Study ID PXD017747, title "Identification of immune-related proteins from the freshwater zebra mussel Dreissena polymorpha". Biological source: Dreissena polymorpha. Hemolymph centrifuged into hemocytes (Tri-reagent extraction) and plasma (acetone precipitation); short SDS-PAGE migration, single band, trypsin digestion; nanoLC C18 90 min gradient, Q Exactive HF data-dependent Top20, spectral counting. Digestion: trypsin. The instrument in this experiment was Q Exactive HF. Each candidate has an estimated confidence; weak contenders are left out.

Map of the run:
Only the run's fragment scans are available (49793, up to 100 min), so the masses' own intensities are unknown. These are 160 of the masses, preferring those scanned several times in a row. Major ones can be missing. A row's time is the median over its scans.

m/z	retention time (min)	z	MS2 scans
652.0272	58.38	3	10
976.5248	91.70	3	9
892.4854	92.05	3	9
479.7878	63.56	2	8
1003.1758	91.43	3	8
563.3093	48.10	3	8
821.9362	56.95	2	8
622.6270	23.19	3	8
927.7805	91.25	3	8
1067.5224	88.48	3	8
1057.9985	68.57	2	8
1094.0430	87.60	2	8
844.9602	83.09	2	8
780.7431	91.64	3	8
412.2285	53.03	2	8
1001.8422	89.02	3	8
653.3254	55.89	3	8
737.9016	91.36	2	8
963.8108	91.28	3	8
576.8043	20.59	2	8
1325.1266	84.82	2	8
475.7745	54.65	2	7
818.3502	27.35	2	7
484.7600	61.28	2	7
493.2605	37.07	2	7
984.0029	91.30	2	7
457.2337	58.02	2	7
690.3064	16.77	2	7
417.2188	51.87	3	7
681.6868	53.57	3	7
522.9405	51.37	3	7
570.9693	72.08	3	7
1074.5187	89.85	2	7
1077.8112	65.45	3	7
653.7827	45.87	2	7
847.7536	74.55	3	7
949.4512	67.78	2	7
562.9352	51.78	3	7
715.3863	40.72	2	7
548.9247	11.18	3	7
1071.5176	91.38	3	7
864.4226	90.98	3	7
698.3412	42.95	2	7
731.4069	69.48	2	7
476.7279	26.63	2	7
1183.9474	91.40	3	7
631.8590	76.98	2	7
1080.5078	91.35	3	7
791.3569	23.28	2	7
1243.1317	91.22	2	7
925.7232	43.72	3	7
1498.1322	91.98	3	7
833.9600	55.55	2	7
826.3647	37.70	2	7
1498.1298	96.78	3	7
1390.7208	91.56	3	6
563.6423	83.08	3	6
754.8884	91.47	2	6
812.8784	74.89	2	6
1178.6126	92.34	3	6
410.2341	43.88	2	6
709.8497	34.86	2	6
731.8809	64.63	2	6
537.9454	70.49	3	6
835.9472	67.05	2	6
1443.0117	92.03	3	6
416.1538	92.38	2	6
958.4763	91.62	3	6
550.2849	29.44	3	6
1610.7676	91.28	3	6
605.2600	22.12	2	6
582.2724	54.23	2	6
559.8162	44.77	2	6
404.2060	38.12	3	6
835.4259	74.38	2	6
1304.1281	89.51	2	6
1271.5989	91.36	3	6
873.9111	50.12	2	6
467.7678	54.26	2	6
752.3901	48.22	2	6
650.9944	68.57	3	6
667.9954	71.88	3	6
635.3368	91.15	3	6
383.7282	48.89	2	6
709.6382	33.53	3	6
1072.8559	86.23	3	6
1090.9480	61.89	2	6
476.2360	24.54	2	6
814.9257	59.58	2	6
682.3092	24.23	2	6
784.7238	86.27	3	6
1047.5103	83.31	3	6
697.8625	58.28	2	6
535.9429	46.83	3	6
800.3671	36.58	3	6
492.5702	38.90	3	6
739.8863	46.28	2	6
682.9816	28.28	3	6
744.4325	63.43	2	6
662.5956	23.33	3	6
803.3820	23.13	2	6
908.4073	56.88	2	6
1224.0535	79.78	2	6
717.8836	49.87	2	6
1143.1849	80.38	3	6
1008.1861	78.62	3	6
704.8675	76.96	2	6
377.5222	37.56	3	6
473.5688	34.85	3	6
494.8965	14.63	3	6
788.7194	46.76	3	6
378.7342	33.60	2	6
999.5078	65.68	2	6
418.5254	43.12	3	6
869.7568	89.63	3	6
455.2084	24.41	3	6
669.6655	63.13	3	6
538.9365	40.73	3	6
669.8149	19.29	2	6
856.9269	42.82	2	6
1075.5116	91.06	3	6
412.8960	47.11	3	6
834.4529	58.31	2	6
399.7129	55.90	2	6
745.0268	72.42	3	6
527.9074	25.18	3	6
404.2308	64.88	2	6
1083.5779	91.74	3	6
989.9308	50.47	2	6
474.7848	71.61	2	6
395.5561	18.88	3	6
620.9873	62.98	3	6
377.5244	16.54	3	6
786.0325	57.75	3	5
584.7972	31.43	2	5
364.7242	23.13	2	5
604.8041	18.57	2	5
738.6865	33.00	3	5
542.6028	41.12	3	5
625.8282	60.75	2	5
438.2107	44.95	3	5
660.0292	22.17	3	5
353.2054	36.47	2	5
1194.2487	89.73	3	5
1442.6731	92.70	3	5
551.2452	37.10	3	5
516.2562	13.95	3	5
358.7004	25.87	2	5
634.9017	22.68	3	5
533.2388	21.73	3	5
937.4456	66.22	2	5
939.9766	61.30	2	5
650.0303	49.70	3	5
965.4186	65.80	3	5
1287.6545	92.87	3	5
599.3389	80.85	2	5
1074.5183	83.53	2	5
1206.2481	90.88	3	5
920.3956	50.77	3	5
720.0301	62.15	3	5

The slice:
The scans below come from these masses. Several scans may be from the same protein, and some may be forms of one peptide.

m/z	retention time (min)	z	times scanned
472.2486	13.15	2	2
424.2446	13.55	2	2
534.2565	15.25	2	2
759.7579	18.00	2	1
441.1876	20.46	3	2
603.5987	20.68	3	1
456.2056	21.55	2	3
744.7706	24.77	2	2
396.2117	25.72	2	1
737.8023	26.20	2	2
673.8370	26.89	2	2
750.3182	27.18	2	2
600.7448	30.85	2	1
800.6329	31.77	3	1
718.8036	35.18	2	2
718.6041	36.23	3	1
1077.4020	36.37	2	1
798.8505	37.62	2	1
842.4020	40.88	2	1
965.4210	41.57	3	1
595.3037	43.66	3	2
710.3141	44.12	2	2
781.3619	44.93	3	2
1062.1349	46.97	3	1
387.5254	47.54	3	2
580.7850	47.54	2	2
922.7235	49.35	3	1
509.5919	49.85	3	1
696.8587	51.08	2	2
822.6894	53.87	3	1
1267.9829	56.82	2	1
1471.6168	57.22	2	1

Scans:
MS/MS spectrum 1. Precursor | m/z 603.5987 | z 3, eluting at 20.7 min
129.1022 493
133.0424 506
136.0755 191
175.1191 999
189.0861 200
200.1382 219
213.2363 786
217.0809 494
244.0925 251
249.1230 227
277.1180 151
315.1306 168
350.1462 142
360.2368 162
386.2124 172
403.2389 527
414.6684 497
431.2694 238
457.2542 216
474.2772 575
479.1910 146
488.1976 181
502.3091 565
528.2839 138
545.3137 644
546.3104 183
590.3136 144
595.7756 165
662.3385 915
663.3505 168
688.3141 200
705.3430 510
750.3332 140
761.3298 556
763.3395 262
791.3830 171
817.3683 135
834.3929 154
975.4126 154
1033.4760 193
Candidate: C(+57.02)KGHSEEFEC(+57.02)AAGK(+43.01)R, high
Fragment annotation: a1 at 133.04; y1 at 175.12; SE-28 internal at 189.09; SE internal at 217.08; EF-28 internal at 249.12; EF internal at 277.12; b6^2+ at 350.15; y3-17 at 386.21; y3 at 403.24; b7^2+ at 414.67; y4-17 at 457.25; y4 at 474.28; b8-18^2+ at 479.19; b8^2+ at 488.20; y5-17 at 528.28; y5 at 545.31; y6-17 at 688.31; y6 at 705.34; y7-17 at 817.37; y7 at 834.39

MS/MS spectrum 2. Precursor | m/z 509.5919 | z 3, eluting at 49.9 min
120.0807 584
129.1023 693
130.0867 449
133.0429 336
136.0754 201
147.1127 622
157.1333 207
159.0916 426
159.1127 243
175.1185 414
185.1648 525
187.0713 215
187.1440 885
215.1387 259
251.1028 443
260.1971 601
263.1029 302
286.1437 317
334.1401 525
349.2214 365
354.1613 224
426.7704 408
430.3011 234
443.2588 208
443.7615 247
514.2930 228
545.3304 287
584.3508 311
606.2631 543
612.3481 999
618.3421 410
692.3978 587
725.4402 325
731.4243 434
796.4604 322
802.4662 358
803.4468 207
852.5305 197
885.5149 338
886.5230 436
Candidate: DYRGNTQFDAVIK, very high
Fragment annotation: imm F at 120.08; y1-18 at 129.10; y1-17 at 130.09; imm Y at 136.08; y1 at 147.11; a2 at 251.10; y2 at 260.20; FDA internal at 334.14; b6^2+ at 354.16; y4 at 430.30; y5 at 545.33; b5 at 606.26; y6 at 692.40

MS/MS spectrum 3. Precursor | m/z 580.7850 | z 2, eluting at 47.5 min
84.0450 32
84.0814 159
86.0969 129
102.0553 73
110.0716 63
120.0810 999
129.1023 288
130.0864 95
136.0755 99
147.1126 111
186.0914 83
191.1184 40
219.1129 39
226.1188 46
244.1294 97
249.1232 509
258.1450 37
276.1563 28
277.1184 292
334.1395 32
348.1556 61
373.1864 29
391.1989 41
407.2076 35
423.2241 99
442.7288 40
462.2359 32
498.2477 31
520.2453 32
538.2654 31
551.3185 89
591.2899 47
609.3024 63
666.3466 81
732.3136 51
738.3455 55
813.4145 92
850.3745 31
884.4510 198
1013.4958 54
Candidate: FEAFDKFEK, very high
Fragment annotation: imm E-18 at 84.05; imm K-17 at 84.08; imm E at 102.06; imm F at 120.08; y1-18 at 129.10; y1-17 at 130.09; y1 at 147.11; AF-28 internal at 191.12; AF internal at 219.11; DK internal at 244.13; a2 at 249.12; y2-18 at 258.15; y2 at 276.16; b2 at 277.12; AFD internal at 334.14; b3 at 348.16; FDK internal at 391.20; y6^2+ at 407.21; y3 at 423.22; y7^2+ at 442.73; AFDK internal at 462.24; y8-18^2+ at 498.25; FDKF internal at 538.27; y4 at 551.32; y5 at 666.35; b6 at 738.35; y6 at 813.41; y7 at 884.45; y8 at 1013.50

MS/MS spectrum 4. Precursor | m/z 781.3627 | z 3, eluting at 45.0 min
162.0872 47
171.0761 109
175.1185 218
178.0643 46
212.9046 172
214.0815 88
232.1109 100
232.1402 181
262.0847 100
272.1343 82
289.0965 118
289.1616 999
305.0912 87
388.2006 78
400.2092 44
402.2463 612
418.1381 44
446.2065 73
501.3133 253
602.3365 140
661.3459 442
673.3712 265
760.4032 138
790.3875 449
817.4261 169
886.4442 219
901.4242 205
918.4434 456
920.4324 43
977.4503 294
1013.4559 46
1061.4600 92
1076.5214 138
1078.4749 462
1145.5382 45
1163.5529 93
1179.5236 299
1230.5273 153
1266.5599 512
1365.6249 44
Candidate: KVC(+57.02)TLASGC(+57.02)VSTC(+57.02)QEC(+57.02)VIGGR, very high
Fragment annotation: y1 at 175.12; y2 at 232.14; C(+57.02)T internal at 262.08; y3-17 at 272.13; C(+57.02)Q internal at 289.10; y3 at 289.16; SGC(+57.02) internal at 305.09; b3 at 388.20; b8-18^2+ at 400.21; y4 at 402.25; C(+57.02)QE internal at 418.14; C(+57.02)TLA internal at 446.21; y5 at 501.31; b5 at 602.34; y6 at 661.35; b6 at 673.37; b7 at 760.40; y7 at 790.39; b8 at 817.43; y8-17 at 901.42; y8 at 918.44; b9 at 977.45; y9-17 at 1061.46; b10 at 1076.52; y9 at 1078.47; b11-18 at 1145.54; b11 at 1163.55; y10 at 1179.52; y11 at 1266.56; y12 at 1365.62

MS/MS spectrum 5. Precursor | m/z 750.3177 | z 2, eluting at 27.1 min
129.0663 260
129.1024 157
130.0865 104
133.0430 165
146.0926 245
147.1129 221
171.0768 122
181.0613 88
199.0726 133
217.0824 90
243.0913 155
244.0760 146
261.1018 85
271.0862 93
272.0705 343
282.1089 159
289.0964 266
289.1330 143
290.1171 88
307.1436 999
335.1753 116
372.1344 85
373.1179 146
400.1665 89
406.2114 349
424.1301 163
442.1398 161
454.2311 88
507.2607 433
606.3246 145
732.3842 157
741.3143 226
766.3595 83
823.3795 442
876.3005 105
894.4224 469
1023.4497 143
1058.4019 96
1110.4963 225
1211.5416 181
Candidate: QC(+57.02)TSEAGC(+57.02)VTVC(+57.02)K, very high
Fragment annotation: AG internal at 129.07; y1-18 at 129.10; y1-17 at 130.09; imm C(cam) at 133.04; y1 at 147.11; SE-18 internal at 199.07; SE internal at 217.08; a2 at 261.10; b2-18 at 271.09; b2-17 at 272.07; b2 at 289.10; y2-18 at 289.13; y2-17 at 290.12; y2 at 307.14; b3-18 at 372.13; b3-17 at 373.12; y3 at 406.21; y4 at 507.26; y5 at 606.32; precursor-18^2+ at 741.31; y6 at 766.36; y7 at 823.38; b8-18 at 876.30; y8 at 894.42; y9 at 1023.45; y10 at 1110.50; y11 at 1211.54

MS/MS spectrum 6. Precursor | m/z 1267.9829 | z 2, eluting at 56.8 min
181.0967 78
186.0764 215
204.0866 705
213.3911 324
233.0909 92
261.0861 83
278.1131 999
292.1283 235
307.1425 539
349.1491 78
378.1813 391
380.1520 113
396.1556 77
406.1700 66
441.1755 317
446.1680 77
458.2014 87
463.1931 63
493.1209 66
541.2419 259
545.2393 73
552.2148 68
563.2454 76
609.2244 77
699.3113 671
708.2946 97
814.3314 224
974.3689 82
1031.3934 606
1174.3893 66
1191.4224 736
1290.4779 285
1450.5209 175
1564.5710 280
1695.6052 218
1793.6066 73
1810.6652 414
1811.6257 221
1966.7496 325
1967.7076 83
Candidate: YNYQGVDMNC(+57.02)VC(+57.02)GC(+57.02)DGTYAC(+57.02)K, very high
Fragment annotation: b2-17 at 261.09; b2 at 278.11; YQ internal at 292.13; y2 at 307.14; YQG internal at 349.15; y3 at 378.18; NYQ internal at 406.17; b3 at 441.18; NYQG internal at 463.19; y4 at 541.24; b4-17 at 552.21; b5-17 at 609.22; y6 at 699.31; b6-17 at 708.29; y7 at 814.33; y8 at 974.37; y9 at 1031.39; y10-17 at 1174.39; y10 at 1191.42; y11 at 1290.48; y12 at 1450.52; y13 at 1564.57; y14 at 1695.61; y15-17 at 1793.61

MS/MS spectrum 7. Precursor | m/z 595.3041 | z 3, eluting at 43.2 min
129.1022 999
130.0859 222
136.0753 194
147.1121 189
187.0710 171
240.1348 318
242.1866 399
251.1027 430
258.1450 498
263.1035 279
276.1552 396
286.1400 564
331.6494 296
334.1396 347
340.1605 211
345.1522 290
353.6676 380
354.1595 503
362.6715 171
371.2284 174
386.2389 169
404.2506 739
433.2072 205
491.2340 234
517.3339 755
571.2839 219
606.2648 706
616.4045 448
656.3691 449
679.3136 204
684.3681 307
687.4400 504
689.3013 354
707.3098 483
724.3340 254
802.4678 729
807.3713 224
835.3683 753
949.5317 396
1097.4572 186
Relative to scan 2, this peptide measures about 257.14 Da heavier. Shared peaks include that scan's b5, b6^2+ and y1. Shifted by that mass: that scan's y2 to 517.33 (y4 here), y4 to 687.44 (y6 here), y5 to 802.47 (y7 here), y6 to 949.53 (y8 here).
Candidate: DYRGNTQFDAVIKEK, very high
Fragment annotation: y1-18 at 129.10; y1-17 at 130.09; imm Y at 136.08; y1 at 147.11; DA internal at 187.07; IK internal at 242.19; a2 at 251.10; y2-18 at 258.15; FD internal at 263.10; y2 at 276.16; DAV internal at 286.14; FDA internal at 334.14; b6-18^2+ at 345.15; b6^2+ at 354.16; IKE internal at 371.23; y3-18 at 386.24; y3 at 404.25; FDAV internal at 433.21; YRGN internal at 491.23; y4 at 517.33; b5 at 606.26; y5 at 616.40; a6 at 679.31; y6 at 687.44; b6-18 at 689.30; b6 at 707.31; y7 at 802.47; a7 at 807.37; b7 at 835.37; y8 at 949.53; b9 at 1097.46

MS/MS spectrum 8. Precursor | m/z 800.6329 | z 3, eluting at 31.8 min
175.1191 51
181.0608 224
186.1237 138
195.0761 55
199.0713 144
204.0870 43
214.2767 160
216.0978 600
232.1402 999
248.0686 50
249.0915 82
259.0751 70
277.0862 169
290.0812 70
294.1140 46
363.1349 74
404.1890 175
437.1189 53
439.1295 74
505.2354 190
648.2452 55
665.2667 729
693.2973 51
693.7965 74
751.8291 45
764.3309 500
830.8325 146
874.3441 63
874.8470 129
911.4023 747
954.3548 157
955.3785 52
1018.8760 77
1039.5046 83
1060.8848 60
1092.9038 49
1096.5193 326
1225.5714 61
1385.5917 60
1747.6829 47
Candidate: SQM(+15.99)EC(+57.02)SC(+57.02)DC(+57.02)EGRFAC(+57.02)TGDGR as its M+1 isotope, high
Fragment annotation: y1 at 175.12; b2-17 at 199.07; b2 at 216.10; y2 at 232.14; M(+15.99)E-28 internal at 249.09; M(+15.99)E-18 internal at 259.08; M(+15.99)E internal at 277.09; EC(+57.02) internal at 290.08; b3 at 363.13; y4 at 404.19; M(+15.99)EC(+57.02) internal at 437.12; y5 at 505.24; y6-17 at 648.25; y6 at 665.27; y12^2+ at 693.30; y12^2+ iso1 at 693.80; y14^2+ at 830.83; y15^2+ at 874.34; y15^2+ iso1 at 874.85; y16^2+ at 954.35; y17^2+ at 1018.88; y10 at 1096.52; y12 at 1385.59; y15 at 1747.68

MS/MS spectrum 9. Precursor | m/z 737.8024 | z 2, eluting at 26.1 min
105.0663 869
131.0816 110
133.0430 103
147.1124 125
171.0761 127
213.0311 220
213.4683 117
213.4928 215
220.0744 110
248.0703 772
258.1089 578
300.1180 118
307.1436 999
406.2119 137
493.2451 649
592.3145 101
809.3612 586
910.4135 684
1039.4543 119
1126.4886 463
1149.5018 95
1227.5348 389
Candidate: SC(+57.02)TSETGC(+57.02)VSVC(+57.02)K, very high
Fragment annotation: imm C(cam) at 133.04; y1 at 147.11; a2 at 220.07; b2 at 248.07; y2 at 307.14; y3 at 406.21; y4 at 493.25; y5 at 592.31; y7 at 809.36; y8 at 910.41; y9 at 1039.45; y10 at 1126.49; y11 at 1227.53

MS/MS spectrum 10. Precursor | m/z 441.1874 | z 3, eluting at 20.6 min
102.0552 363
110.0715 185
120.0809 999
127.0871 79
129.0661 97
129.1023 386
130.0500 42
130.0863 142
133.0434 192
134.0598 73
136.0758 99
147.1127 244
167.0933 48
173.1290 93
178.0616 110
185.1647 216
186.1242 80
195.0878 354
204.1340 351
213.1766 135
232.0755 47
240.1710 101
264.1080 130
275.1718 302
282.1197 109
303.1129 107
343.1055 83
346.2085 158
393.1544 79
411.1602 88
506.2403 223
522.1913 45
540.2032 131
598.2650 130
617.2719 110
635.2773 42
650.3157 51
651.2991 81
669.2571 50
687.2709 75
Candidate: GHSEEFEC(+57.02)AAGK, very high
Fragment annotation: imm E at 102.06; imm H at 110.07; imm F at 120.08; AG internal at 129.07; y1-18 at 129.10; y1-17 at 130.09; imm C(cam) at 133.04; y1 at 147.11; a2 at 167.09; y2-18 at 186.12; b2 at 195.09; y2 at 204.13; C(+57.02)A internal at 232.08; b3-18 at 264.11; y3 at 275.17; b3 at 282.12; C(+57.02)AA internal at 303.11; y4 at 346.21; b4-18 at 393.15; b4 at 411.16; y5 at 506.24; b5-18 at 522.19; b5 at 540.20; y6-18 at 617.27; y6 at 635.28; b6-18 at 669.26; b6 at 687.27

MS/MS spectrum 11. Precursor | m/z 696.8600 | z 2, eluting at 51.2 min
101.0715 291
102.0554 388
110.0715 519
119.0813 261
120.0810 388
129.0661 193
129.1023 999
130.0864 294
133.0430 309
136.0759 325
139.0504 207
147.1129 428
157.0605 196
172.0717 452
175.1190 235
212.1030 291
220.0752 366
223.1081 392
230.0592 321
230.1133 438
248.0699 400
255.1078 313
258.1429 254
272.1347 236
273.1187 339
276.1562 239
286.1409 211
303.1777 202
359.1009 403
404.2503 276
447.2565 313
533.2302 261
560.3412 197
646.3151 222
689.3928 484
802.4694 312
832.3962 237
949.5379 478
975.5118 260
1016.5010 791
Candidate: GNTQFDAVIK(+43.01)EK, very low
Fragment annotation: imm Q at 101.07; imm E at 102.06; imm F at 120.08; y1-18 at 129.10; y1-17 at 130.09; y1 at 147.11; b2 at 172.07; b3-18 at 255.11; y2-18 at 258.14; b3 at 273.12; y2 at 276.16; DAV internal at 286.14; y3 at 447.26; y4 at 560.34; y8-17 at 975.51

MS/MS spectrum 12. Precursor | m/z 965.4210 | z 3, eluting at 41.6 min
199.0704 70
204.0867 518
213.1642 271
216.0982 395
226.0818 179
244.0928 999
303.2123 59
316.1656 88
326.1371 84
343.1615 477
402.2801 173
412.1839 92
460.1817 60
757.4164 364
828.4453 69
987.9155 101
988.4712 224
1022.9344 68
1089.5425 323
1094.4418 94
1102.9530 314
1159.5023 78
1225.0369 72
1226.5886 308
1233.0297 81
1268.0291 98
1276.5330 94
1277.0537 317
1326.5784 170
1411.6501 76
Candidate: NEVSFIC(+57.02)AC(+57.02)QC(+57.02)NGQHTC(+57.02)APEEVRK, very high
Fragment annotation: a2 at 216.10; b2-18 at 226.08; b2 at 244.09; y2 at 303.21; b3-17 at 326.14; b3 at 343.16; y3 at 402.28; b4-18 at 412.18; y6 at 757.42; y7 at 828.45; y8 at 988.47; y17^2+ at 1022.93; y9 at 1089.54; y18-17^2+ at 1094.44; y18^2+ at 1102.95; y19^2+ at 1159.50; y10 at 1226.59; y20^2+ at 1233.03; y21-17^2+ at 1268.03; y21^2+ at 1276.53; y12 at 1411.65

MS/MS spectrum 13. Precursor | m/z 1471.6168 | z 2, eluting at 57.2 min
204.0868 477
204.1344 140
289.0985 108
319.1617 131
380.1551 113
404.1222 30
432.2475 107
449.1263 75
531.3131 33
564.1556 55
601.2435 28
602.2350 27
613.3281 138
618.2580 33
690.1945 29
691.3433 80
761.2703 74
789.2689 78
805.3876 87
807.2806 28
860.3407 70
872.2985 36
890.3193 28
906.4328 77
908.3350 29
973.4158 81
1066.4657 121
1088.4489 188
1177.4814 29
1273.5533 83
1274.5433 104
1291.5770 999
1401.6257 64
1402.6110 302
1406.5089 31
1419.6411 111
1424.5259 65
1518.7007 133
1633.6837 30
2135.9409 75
Candidate: C(+57.02)QC(+57.02)DGSVTC(+57.02)ENIVQPQC(+57.02)TNC(+57.02)VIDGK, very high
Fragment annotation: y2 at 204.13; b2 at 289.10; y3 at 319.16; QC(+57.02)D internal at 404.12; y4 at 432.25; b3 at 449.13; y5 at 531.31; b4 at 564.16; PQC(+57.02)TN internal at 601.24; b6-18 at 690.19; y6 at 691.34; PQC(+57.02)TNC(+57.02) internal at 761.27; b7-18 at 789.27; y7 at 805.39; b7 at 807.28; b8-18 at 890.32; y8 at 906.43; b8 at 908.34; y9 at 1066.47; y10-17 at 1177.48; y11-18 at 1273.55; y11-17 at 1274.54; y11 at 1291.58; y12-18 at 1401.63; y12-17 at 1402.61; b12-18 at 1406.51; y12 at 1419.64; b12 at 1424.53; y13 at 1518.70; y18 at 2135.94

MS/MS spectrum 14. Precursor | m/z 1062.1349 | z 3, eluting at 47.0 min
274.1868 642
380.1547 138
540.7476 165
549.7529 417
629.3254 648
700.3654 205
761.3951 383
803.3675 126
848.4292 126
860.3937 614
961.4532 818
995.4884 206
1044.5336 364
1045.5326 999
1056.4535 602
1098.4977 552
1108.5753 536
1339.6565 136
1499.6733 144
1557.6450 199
Candidate: VYRNEVSFIC(+57.02)AC(+57.02)QC(+57.02)NGQHTC(+57.02)APEEVR, very high
Fragment annotation: y2 at 274.19; y9-18^2+ at 540.75; y9^2+ at 549.75; y5 at 629.33; y6 at 700.37; b6 at 761.40; b7 at 848.43; y7 at 860.39; y8 at 961.45; b8 at 995.49; precursor-17^3+ at 1056.45; y9 at 1098.50; b9 at 1108.58; b11 at 1339.66; b12 at 1499.67; y13 at 1557.65

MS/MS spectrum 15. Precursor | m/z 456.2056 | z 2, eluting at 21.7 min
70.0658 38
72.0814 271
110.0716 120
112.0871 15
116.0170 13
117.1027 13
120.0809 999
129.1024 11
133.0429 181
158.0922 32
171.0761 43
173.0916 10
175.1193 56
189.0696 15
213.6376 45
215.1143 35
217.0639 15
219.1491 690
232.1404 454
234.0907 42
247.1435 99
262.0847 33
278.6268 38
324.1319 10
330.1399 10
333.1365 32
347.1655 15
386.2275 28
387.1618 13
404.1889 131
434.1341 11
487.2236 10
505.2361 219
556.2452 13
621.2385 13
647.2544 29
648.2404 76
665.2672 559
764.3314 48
Candidate: FVC(+57.02)TGDGR, very high
Fragment annotation: imm V at 72.08; imm R-17 at 112.09; imm F at 120.08; imm C(cam) at 133.04; y1-17 at 158.09; y1 at 175.12; y2-17 at 215.11; a2 at 219.15; y2 at 232.14; C(+57.02)T-28 internal at 234.09; b2 at 247.14; C(+57.02)T internal at 262.08; y6-18^2+ at 324.13; y3-17 at 330.14; y6^2+ at 333.14; y3 at 347.17; y4-17 at 387.16; y4 at 404.19; C(+57.02)TGD internal at 434.13; y5-18 at 487.22; y5 at 505.24; y6-18 at 647.25; y6-17 at 648.24; y6 at 665.27; y7 at 764.33

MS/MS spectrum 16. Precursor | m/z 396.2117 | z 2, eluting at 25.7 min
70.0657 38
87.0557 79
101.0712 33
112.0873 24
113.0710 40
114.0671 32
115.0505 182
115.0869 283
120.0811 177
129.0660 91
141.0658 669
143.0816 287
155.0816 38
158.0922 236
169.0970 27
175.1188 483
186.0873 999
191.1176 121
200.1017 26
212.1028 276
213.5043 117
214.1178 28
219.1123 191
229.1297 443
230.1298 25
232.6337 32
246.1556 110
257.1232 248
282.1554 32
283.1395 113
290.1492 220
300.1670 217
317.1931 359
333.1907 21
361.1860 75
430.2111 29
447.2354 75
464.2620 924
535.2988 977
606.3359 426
Candidate: GGAAAFAAR, very high
Fragment annotation: a2 at 87.06; GA-28 internal at 101.07; imm R-17 at 112.09; b2 at 115.05; AA-28 internal at 115.09; imm F at 120.08; GA internal at 129.07; AA internal at 143.08; a3 at 158.09; y1 at 175.12; b3 at 186.09; AF-28 internal at 191.12; GAA internal at 200.10; AAA internal at 214.12; AF internal at 219.11; y2-17 at 229.13; y4^2+ at 232.63; y2 at 246.16; b4 at 257.12; AAF internal at 290.15; y3-17 at 300.17; y3 at 317.19; AAAF internal at 361.19; y4-17 at 447.24; y4 at 464.26; y5 at 535.30; y6 at 606.34

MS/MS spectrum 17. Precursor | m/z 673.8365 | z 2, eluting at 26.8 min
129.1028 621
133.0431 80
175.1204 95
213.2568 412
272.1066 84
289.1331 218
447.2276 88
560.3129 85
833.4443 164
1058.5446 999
Candidate: KC(+57.02)PQC(+57.02)LIGNTR, very high
Fragment annotation: imm C(cam) at 133.04; y1 at 175.12; b2-17 at 272.11; b2 at 289.13; y4 at 447.23; y5 at 560.31; y7 at 833.44; y9 at 1058.54

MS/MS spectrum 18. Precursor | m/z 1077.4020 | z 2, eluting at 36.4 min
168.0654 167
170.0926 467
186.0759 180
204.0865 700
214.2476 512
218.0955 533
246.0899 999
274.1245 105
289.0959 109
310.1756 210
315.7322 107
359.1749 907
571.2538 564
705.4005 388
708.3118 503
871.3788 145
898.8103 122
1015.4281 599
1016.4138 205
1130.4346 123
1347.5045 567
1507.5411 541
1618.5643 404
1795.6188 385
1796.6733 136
Candidate: NMLC(+57.02)QC(+57.02)GC(+57.02)DGSYHC(+57.02)TYK, very high
Fragment annotation: a2 at 218.10; b2 at 246.09; C(+57.02)Q internal at 289.10; y2 at 310.18; b3 at 359.17; y4 at 571.25; y5 at 708.31; y6 at 871.38; y8 at 1015.43; y11 at 1347.50; y12 at 1507.54; y13-17 at 1618.56; y14 at 1795.62

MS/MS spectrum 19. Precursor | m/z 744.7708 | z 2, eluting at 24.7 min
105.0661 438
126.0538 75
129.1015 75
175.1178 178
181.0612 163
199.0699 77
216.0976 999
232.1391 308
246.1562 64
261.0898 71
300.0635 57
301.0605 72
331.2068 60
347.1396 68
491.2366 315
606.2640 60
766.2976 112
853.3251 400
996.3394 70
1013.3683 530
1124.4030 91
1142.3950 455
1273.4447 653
Candidate: SQMEC(+57.02)SC(+57.02)DC(+57.02)VGR, very high
Fragment annotation: y1 at 175.12; b2-17 at 199.07; b2 at 216.10; y2 at 232.14; ME internal at 261.09; y3 at 331.21; b3 at 347.14; y4 at 491.24; y5 at 606.26; y6 at 766.30; y7 at 853.33; y8-17 at 996.34; y8 at 1013.37; y9-18 at 1124.40; y9 at 1142.40; y10 at 1273.44

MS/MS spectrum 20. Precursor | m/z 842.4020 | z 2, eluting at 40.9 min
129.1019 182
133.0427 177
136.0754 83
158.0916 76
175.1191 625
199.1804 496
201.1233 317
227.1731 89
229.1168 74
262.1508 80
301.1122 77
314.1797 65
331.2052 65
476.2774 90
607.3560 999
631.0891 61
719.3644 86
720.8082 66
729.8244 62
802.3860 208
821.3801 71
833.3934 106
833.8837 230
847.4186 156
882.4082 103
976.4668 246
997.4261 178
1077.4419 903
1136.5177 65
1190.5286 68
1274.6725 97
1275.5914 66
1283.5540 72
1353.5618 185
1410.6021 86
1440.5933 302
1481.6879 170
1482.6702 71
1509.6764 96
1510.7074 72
Candidate: IISGC(+57.02)RDC(+57.02)DIYGVR, very high
Fragment annotation: imm C(cam) at 133.04; imm Y at 136.08; y1-17 at 158.09; y1 at 175.12; a2 at 199.18; IS internal at 201.12; b2 at 227.17; y3-17 at 314.18; y3 at 331.21; y5 at 607.36; y12-17^2+ at 720.81; b7 at 802.39; precursor-18^2+ at 833.39; precursor-17^2+ at 833.88; y7 at 882.41; y8 at 997.43; b9 at 1077.44; y9-17 at 1136.52; b10 at 1190.53; y11-17 at 1353.56; b12 at 1410.60; y12-17 at 1440.59; a13 at 1481.69; b13 at 1509.68
Probably mixed in: DLDDTM(+15.99)EQNETLSR (2+, m/z 841.86): b2 at 229.12; y2 at 262.15; y4 at 476.28; y6 at 719.36; y7 at 847.42; y8 at 976.47

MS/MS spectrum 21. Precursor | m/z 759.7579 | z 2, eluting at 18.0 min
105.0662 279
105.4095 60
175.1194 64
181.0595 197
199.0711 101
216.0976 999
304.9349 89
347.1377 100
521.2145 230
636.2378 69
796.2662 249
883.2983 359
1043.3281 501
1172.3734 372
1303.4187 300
Candidate: SQMEC(+57.02)SC(+57.02)DC(+57.02)EGR, very high
Fragment annotation: y1 at 175.12; b2-17 at 199.07; b2 at 216.10; b3 at 347.14; y4 at 521.21; y5 at 636.24; y6 at 796.27; y7 at 883.30; y8 at 1043.33; y9 at 1172.37; y10 at 1303.42

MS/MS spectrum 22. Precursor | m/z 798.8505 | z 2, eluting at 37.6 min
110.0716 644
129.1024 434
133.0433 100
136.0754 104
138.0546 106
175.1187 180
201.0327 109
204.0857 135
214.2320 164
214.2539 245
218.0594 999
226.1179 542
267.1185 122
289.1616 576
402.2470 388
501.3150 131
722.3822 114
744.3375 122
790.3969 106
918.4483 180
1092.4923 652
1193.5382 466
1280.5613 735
Against scan 4, the neutral mass is about 745.38 Da lighter. Shared peaks include scan 4's y1, y3, y4, y5 and y8.
Candidate: GC(+57.02)VSTC(+71.04)QEC(+57.02)VIGGR, high
Fragment annotation: imm C(cam) at 133.04; y1 at 175.12; b2 at 218.06; y3 at 289.16; y4 at 402.25; y5 at 501.32; y8 at 918.45; y9 at 1092.49; y10 at 1193.54; y11 at 1280.56

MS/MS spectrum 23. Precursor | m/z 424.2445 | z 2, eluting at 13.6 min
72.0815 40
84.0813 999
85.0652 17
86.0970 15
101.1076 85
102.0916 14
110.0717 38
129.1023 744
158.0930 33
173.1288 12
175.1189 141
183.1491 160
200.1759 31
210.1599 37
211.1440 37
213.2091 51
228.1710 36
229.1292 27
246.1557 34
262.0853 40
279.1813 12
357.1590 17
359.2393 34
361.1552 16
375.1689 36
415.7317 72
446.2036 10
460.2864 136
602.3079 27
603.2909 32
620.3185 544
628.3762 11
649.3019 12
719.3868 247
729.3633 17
Candidate: KVC(+57.02)TLAR, very high
Fragment annotation: imm V at 72.08; imm K-17 at 84.08; imm L/I at 86.10; a1 at 101.11; y1-17 at 158.09; y1 at 175.12; a2 at 200.18; b2-18 at 210.16; b2-17 at 211.14; b2 at 228.17; y2-17 at 229.13; y2 at 246.16; C(+57.02)T internal at 262.09; C(+57.02)TL-18 internal at 357.16; y3 at 359.24; VC(+57.02)T internal at 361.16; C(+57.02)TL internal at 375.17; precursor-17^2+ at 415.73; C(+57.02)TLA internal at 446.20; y4 at 460.29; y5-18 at 602.31; y5-17 at 603.29; y5 at 620.32; y6 at 719.39

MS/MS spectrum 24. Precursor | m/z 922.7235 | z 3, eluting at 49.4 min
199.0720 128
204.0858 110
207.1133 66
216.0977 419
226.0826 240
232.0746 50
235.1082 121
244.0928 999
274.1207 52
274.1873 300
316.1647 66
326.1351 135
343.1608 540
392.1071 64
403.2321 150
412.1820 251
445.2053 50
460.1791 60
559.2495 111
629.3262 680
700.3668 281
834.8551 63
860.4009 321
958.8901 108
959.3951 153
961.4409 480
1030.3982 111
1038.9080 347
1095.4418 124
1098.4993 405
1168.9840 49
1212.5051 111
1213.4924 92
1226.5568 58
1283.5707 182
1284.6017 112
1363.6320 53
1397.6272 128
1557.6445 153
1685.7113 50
Relative to scan 12, this peptide measures about 128.09 Da lighter. Shared peaks include scan 12's b2 and b3. Shifted by that mass: that scan's y3 to 274.19 (y2 here), y6 to 629.33 (y5 here), y7 to 700.37 (y6 here), y9 to 961.44 (y8 here), y10 to 1098.50 (y9 here).
Candidate: NEVSFIC(+57.02)AC(+57.02)QC(+57.02)NGQHTC(+57.02)APEEVR, very high
Fragment annotation: SF-28 internal at 207.11; a2 at 216.10; b2-18 at 226.08; C(+57.02)A internal at 232.07; SF internal at 235.11; b2 at 244.09; IC(+57.02) internal at 274.12; y2 at 274.19; b3-17 at 326.14; b3 at 343.16; C(+57.02)AC(+57.02) internal at 392.11; y3 at 403.23; b4-18 at 412.18; b5-18 at 559.25; y5 at 629.33; y6 at 700.37; y14-17^2+ at 834.86; y7 at 860.40; y16^2+ at 958.89; y16^2+ iso1 at 959.40; y8 at 961.44; y17-17^2+ at 1030.40; y17^2+ at 1038.91; y18^2+ at 1095.44; y9 at 1098.50; y19^2+ at 1168.98; y20^2+ at 1212.51; y10 at 1226.56; y11 at 1283.57; y12 at 1397.63; y13 at 1557.64; y14 at 1685.71

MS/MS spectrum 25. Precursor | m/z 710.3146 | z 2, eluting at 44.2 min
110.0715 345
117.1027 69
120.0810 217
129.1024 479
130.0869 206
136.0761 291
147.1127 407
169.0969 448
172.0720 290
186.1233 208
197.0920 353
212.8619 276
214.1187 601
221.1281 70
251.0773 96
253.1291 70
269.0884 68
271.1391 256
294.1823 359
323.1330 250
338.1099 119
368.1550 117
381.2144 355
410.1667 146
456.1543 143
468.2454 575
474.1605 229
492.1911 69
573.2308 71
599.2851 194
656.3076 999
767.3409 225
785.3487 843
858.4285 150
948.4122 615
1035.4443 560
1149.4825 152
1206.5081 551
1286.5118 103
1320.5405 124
Candidate: VNGNSYEGMSSFK, very high
Fragment annotation: imm F at 120.08; y1-18 at 129.10; y1-17 at 130.09; imm Y at 136.08; y1 at 147.11; NG internal at 172.07; a2 at 186.12; b2-17 at 197.09; b2 at 214.12; b3-18 at 253.13; b3 at 271.14; y2 at 294.18; b4-17 at 368.16; y3 at 381.21; y4 at 468.25; y5 at 599.29; y6 at 656.31; y7-18 at 767.34; y7 at 785.35; y8 at 948.41; y9 at 1035.44; y10 at 1149.48; y11 at 1206.51; y12 at 1320.54

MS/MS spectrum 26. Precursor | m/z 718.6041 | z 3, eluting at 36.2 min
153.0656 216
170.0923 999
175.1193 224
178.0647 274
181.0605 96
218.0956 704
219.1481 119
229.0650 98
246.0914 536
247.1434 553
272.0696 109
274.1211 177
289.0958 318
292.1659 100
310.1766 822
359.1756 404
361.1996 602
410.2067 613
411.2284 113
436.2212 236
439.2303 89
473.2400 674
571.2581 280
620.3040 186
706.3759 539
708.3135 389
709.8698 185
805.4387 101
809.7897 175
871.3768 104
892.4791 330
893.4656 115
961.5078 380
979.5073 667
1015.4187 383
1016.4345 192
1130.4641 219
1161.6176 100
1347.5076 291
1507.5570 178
Same neutral mass as scan 18, at another charge and at about the same time. Recurring here: scan 18's b3, y2, y4, y5, y6, y8, y11 and y12.
Candidate: NMLC(+57.02)QC(+57.02)GC(+57.02)DGSYHC(+57.02)TYK, very high
Fragment annotation: a2 at 218.10; b2-17 at 229.07; b2 at 246.09; y2-18 at 292.17; y2 at 310.18; b3 at 359.18; y3 at 411.23; y4 at 571.26; y5 at 708.31; y13-17^2+ at 809.79; y6 at 871.38; y8 at 1015.42; y9 at 1130.46; y11 at 1347.51; y12 at 1507.56

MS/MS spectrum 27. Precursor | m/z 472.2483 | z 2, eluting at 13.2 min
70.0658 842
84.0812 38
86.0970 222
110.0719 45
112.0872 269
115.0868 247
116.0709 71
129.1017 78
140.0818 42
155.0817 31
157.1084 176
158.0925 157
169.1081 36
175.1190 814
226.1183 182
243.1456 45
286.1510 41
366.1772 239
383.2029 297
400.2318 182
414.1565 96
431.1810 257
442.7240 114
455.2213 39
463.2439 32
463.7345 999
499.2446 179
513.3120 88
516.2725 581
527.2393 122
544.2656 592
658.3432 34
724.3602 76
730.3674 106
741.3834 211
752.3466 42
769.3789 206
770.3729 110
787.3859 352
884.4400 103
Candidate: RGGC(+57.02)LPQR, very high
Fragment annotation: imm P at 70.07; imm L/I at 86.10; imm R-17 at 112.09; y1-18 at 157.11; y1-17 at 158.09; y1 at 175.12; PQ internal at 226.12; y2-17 at 286.15; y3-17 at 383.20; y3 at 400.23; b4-17 at 414.16; b4 at 431.18; precursor-18^2+ at 463.24; precursor-17^2+ at 463.73; y4 at 513.31; a5 at 516.27; b5-17 at 527.24; b5 at 544.27; y6 at 730.37; a7 at 741.38; b7-17 at 752.35; b7 at 769.38; y7 at 787.39

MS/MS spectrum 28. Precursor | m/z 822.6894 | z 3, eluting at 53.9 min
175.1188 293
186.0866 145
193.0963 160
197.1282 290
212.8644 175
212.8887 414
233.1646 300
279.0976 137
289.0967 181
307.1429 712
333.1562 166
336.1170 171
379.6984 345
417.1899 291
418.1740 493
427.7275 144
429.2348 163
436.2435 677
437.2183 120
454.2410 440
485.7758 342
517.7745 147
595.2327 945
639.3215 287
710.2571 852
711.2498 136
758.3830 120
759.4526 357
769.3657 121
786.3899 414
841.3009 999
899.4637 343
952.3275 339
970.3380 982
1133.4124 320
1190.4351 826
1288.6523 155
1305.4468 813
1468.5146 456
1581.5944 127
Candidate: VPGNGKGQFLYDGYEMDC(+57.02)QC(+57.02)K, very high
Fragment annotation: GQ internal at 186.09; b2 at 197.13; YD internal at 279.10; C(+57.02)Q internal at 289.10; y2 at 307.14; GQF internal at 333.16; YDG internal at 336.12; y3-18 at 417.19; y3-17 at 418.17; PGNGK internal at 454.24; y4 at 595.23; y5 at 710.26; y6 at 841.30; y7-18 at 952.33; y7 at 970.34; y8 at 1133.41; y9 at 1190.44; y10 at 1305.45; y11 at 1468.51; y12 at 1581.59

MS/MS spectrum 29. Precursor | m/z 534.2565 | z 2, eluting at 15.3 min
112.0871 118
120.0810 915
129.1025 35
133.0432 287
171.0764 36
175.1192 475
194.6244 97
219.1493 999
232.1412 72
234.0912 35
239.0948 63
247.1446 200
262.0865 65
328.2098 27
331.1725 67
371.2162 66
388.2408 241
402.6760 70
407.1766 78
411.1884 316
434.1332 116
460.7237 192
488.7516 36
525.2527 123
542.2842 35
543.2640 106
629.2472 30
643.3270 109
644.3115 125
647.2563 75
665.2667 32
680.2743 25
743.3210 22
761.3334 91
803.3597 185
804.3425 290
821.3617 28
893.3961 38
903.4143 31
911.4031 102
Against scan 15, the neutral mass is about 156.10 Da heavier. Shared peaks include scan 15's b2 and y1. Moved by the same mass, divided by the ion's charge: that scan's y2 to 388.24 (y3 here), y6 to 821.36 (y7 here), y6^2+ to 411.19 (y7^2+ here).
Candidate: FVC(+57.02)TGDGRR, very high
Fragment annotation: imm R-17 at 112.09; imm F at 120.08; imm C(cam) at 133.04; y1 at 175.12; a2 at 219.15; C(+57.02)T-28 internal at 234.09; b2 at 247.14; C(+57.02)T internal at 262.09; y6^2+ at 331.17; y3-17 at 371.22; y3 at 388.24; y7-17^2+ at 402.68; b3 at 407.18; y7^2+ at 411.19; C(+57.02)TGD internal at 434.13; y8^2+ at 460.72; precursor-18^2+ at 525.25; y5-18 at 542.28; y5-17 at 543.26; y6-18 at 643.33; y6-17 at 644.31; b6 at 680.27; y7-18 at 803.36; y7-17 at 804.34; y7 at 821.36; b8 at 893.40; y8-17 at 903.41

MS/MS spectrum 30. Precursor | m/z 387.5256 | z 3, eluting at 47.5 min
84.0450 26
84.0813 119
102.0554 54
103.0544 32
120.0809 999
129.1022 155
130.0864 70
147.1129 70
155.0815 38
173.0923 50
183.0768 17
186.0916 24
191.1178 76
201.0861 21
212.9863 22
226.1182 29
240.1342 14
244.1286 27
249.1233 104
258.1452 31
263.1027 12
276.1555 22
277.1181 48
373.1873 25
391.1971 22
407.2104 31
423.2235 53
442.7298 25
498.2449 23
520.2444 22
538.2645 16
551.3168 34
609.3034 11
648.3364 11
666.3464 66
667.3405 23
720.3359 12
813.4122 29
Same neutral mass as scan 3, in a different charge state and at about the same time. Recurring here: that scan's y1, y2, y3, y4, y5, y6, y6^2+ and y7^2+.
Candidate: FEAFDKFEK, very high
Fragment annotation: imm E-18 at 84.05; imm K-17 at 84.08; imm E at 102.06; imm F at 120.08; y1-18 at 129.10; y1-17 at 130.09; y1 at 147.11; EA-28 internal at 173.09; EA-18 internal at 183.08; EA internal at 201.09; DK internal at 244.13; a2 at 249.12; y2-18 at 258.15; FD internal at 263.10; y2 at 276.16; b2 at 277.12; FDK internal at 391.20; y6^2+ at 407.21; y3 at 423.22; y7^2+ at 442.73; y8-18^2+ at 498.24; FDKF internal at 538.26; y4 at 551.32; y5-18 at 648.34; y5 at 666.35; b6-18 at 720.34; y6 at 813.41

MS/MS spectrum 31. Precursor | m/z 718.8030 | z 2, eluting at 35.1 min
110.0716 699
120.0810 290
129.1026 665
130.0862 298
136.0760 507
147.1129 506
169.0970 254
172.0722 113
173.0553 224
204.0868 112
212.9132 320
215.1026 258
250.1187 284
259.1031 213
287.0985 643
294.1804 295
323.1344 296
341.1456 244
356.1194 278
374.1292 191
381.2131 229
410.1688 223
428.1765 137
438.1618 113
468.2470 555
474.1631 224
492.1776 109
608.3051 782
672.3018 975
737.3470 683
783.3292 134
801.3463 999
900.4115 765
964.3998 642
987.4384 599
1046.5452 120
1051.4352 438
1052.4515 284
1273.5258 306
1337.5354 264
Relative to scan 25, the neutral mass is about 16.98 Da heavier. The peaks in common include scan 25's y1, y2, y3 and y4. Moved by the same mass: that scan's y12 to 1337.54.
Candidate: VN(+0.98)GNSYEGM(+15.99)SSFK, very high
Fragment annotation: imm F at 120.08; y1-18 at 129.10; y1-17 at 130.09; imm Y at 136.08; y1 at 147.11; GN internal at 172.07; N(+0.98)G internal at 173.06; b2 at 215.10; GNS internal at 259.10; N(+0.98)GN internal at 287.10; y2 at 294.18; N(+0.98)GNS internal at 374.13; y3 at 381.21; y4 at 468.25; y6-64 at 608.31; y6 at 672.30; y7-64 at 737.35; y7-18 at 783.33; y7 at 801.35; y8-64 at 900.41; y8 at 964.40; y9-64 at 987.44; y9 at 1051.44; y12-64 at 1273.53; y12 at 1337.54

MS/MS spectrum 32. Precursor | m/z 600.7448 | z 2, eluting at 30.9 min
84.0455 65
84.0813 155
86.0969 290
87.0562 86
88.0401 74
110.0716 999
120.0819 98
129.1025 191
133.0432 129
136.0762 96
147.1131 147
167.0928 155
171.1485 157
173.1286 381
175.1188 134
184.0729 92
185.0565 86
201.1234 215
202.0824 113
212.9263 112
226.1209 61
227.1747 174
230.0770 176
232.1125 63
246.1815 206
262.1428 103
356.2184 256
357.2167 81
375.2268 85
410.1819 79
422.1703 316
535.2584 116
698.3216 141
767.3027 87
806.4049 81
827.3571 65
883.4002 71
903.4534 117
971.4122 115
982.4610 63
Candidate: NDGSEYIC(+57.02)DK, very high
Fragment annotation: imm E-18 at 84.05; imm K-17 at 84.08; imm L/I at 86.10; a1 at 87.06; imm D at 88.04; y1-18 at 129.10; imm C(cam) at 133.04; imm Y at 136.08; y1 at 147.11; a2 at 202.08; b2 at 230.08; y2 at 262.14; y3 at 422.17; y4 at 535.26; y5 at 698.32; y6 at 827.36; y8 at 971.41

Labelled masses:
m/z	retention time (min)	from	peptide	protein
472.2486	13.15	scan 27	RGGC(+57.02)LPQR	Uncharacterized protein (A0A9D4RH80)
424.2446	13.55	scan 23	KVC(+57.02)TLAR	Uncharacterized protein (A0A9D4RH80)
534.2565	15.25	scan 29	FVC(+57.02)TGDGRR	Uncharacterized protein (A0A9D4RH80)
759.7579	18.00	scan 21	SQMEC(+57.02)SC(+57.02)DC(+57.02)EGR	Uncharacterized protein (A0A9D4RH80)
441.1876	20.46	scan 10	GHSEEFEC(+57.02)AAGK	Uncharacterized protein (A0A9D4RH80)
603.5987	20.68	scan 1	C(+57.02)KGHSEEFEC(+57.02)AAGK(+43.01)R	Uncharacterized protein (A0A9D4RH80)
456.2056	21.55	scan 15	FVC(+57.02)TGDGR	Uncharacterized protein (A0A9D4RH80)
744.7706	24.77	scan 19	SQMEC(+57.02)SC(+57.02)DC(+57.02)VGR	Uncharacterized protein (A0A9D4RH80)
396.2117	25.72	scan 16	GGAAAFAAR	Uncharacterized protein (A0A9D4RH80)
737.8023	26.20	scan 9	SC(+57.02)TSETGC(+57.02)VSVC(+57.02)K	Uncharacterized protein (A0A9D4RH80)
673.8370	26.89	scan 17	KC(+57.02)PQC(+57.02)LIGNTR	Uncharacterized protein (A0A9D4RH80)
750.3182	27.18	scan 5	QC(+57.02)TSEAGC(+57.02)VTVC(+57.02)K	Uncharacterized protein (A0A9D4RH80)
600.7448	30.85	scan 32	NDGSEYIC(+57.02)DK	Uncharacterized protein (A0A9D4RH80)
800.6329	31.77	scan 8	SQM(+15.99)EC(+57.02)SC(+57.02)DC(+57.02)EGRFAC(+57.02)TGDGR as its M+1 isotope	Uncharacterized protein (A0A9D4RH80)
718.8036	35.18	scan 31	VN(+0.98)GNSYEGM(+15.99)SSFK	Uncharacterized protein (A0A9D4RH80)
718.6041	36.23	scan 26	NMLC(+57.02)QC(+57.02)GC(+57.02)DGSYHC(+57.02)TYK	Uncharacterized protein (A0A9D4RH80)
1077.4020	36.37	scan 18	NMLC(+57.02)QC(+57.02)GC(+57.02)DGSYHC(+57.02)TYK	Uncharacterized protein (A0A9D4RH80)
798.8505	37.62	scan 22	GC(+57.02)VSTC(+71.04)QEC(+57.02)VIGGR	Uncharacterized protein (A0A9D4RH80)
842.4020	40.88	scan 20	IISGC(+57.02)RDC(+57.02)DIYGVR	Uncharacterized protein (A0A9D4RH80)
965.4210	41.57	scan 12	NEVSFIC(+57.02)AC(+57.02)QC(+57.02)NGQHTC(+57.02)APEEVRK	Uncharacterized protein (A0A9D4RH80)
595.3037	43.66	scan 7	DYRGNTQFDAVIKEK	Uncharacterized protein (A0A9D4RH80)
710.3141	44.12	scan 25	VNGNSYEGMSSFK	Uncharacterized protein (A0A9D4RH80)
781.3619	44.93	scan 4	KVC(+57.02)TLASGC(+57.02)VSTC(+57.02)QEC(+57.02)VIGGR	Uncharacterized protein (A0A9D4RH80)
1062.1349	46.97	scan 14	VYRNEVSFIC(+57.02)AC(+57.02)QC(+57.02)NGQHTC(+57.02)APEEVR	Uncharacterized protein (A0A9D4RH80)
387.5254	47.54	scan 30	FEAFDKFEK	Uncharacterized protein (A0A9D4RH80)
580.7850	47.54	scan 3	FEAFDKFEK	Uncharacterized protein (A0A9D4RH80)
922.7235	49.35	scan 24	NEVSFIC(+57.02)AC(+57.02)QC(+57.02)NGQHTC(+57.02)APEEVR	Uncharacterized protein (A0A9D4RH80)
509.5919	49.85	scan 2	DYRGNTQFDAVIK	Uncharacterized protein (A0A9D4RH80)
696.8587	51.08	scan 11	GNTQFDAVIK(+43.01)EK (only a guess)	Uncharacterized protein (A0A9D4RH80), if the peptide is right
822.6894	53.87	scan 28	VPGNGKGQFLYDGYEMDC(+57.02)QC(+57.02)K	Uncharacterized protein (A0A9D4RH80)
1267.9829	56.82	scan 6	YNYQGVDMNC(+57.02)VC(+57.02)GC(+57.02)DGTYAC(+57.02)K	Uncharacterized protein (A0A9D4RH80)
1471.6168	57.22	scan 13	C(+57.02)QC(+57.02)DGSVTC(+57.02)ENIVQPQC(+57.02)TNC(+57.02)VIDGK	Uncharacterized protein (A0A9D4RH80)

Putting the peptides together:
- Scans 1, 2, 3, 4, 5, 6, 7, 8, 9, 10, 12, 13, 14, 15, 16, 17, 18, 19, 20, 21, 22, 23, 24, 25, 26, 27, 28, 29, 30, 31 and 32: 28 peptides of Uncharacterized protein (DPMN_031324, A0A9D4RH80). These scans cover residues 954-975, 981-1014, 1032-1066, 1103-1144, 1163-1171, 1241-1265, 1275-1311, 1345-1357, 1399-1419, 1434-1466, 1477-1485, 1508-1514, 1543-1562 and 1664-1672 of its 3067 residues. Scan 11 may belong here too.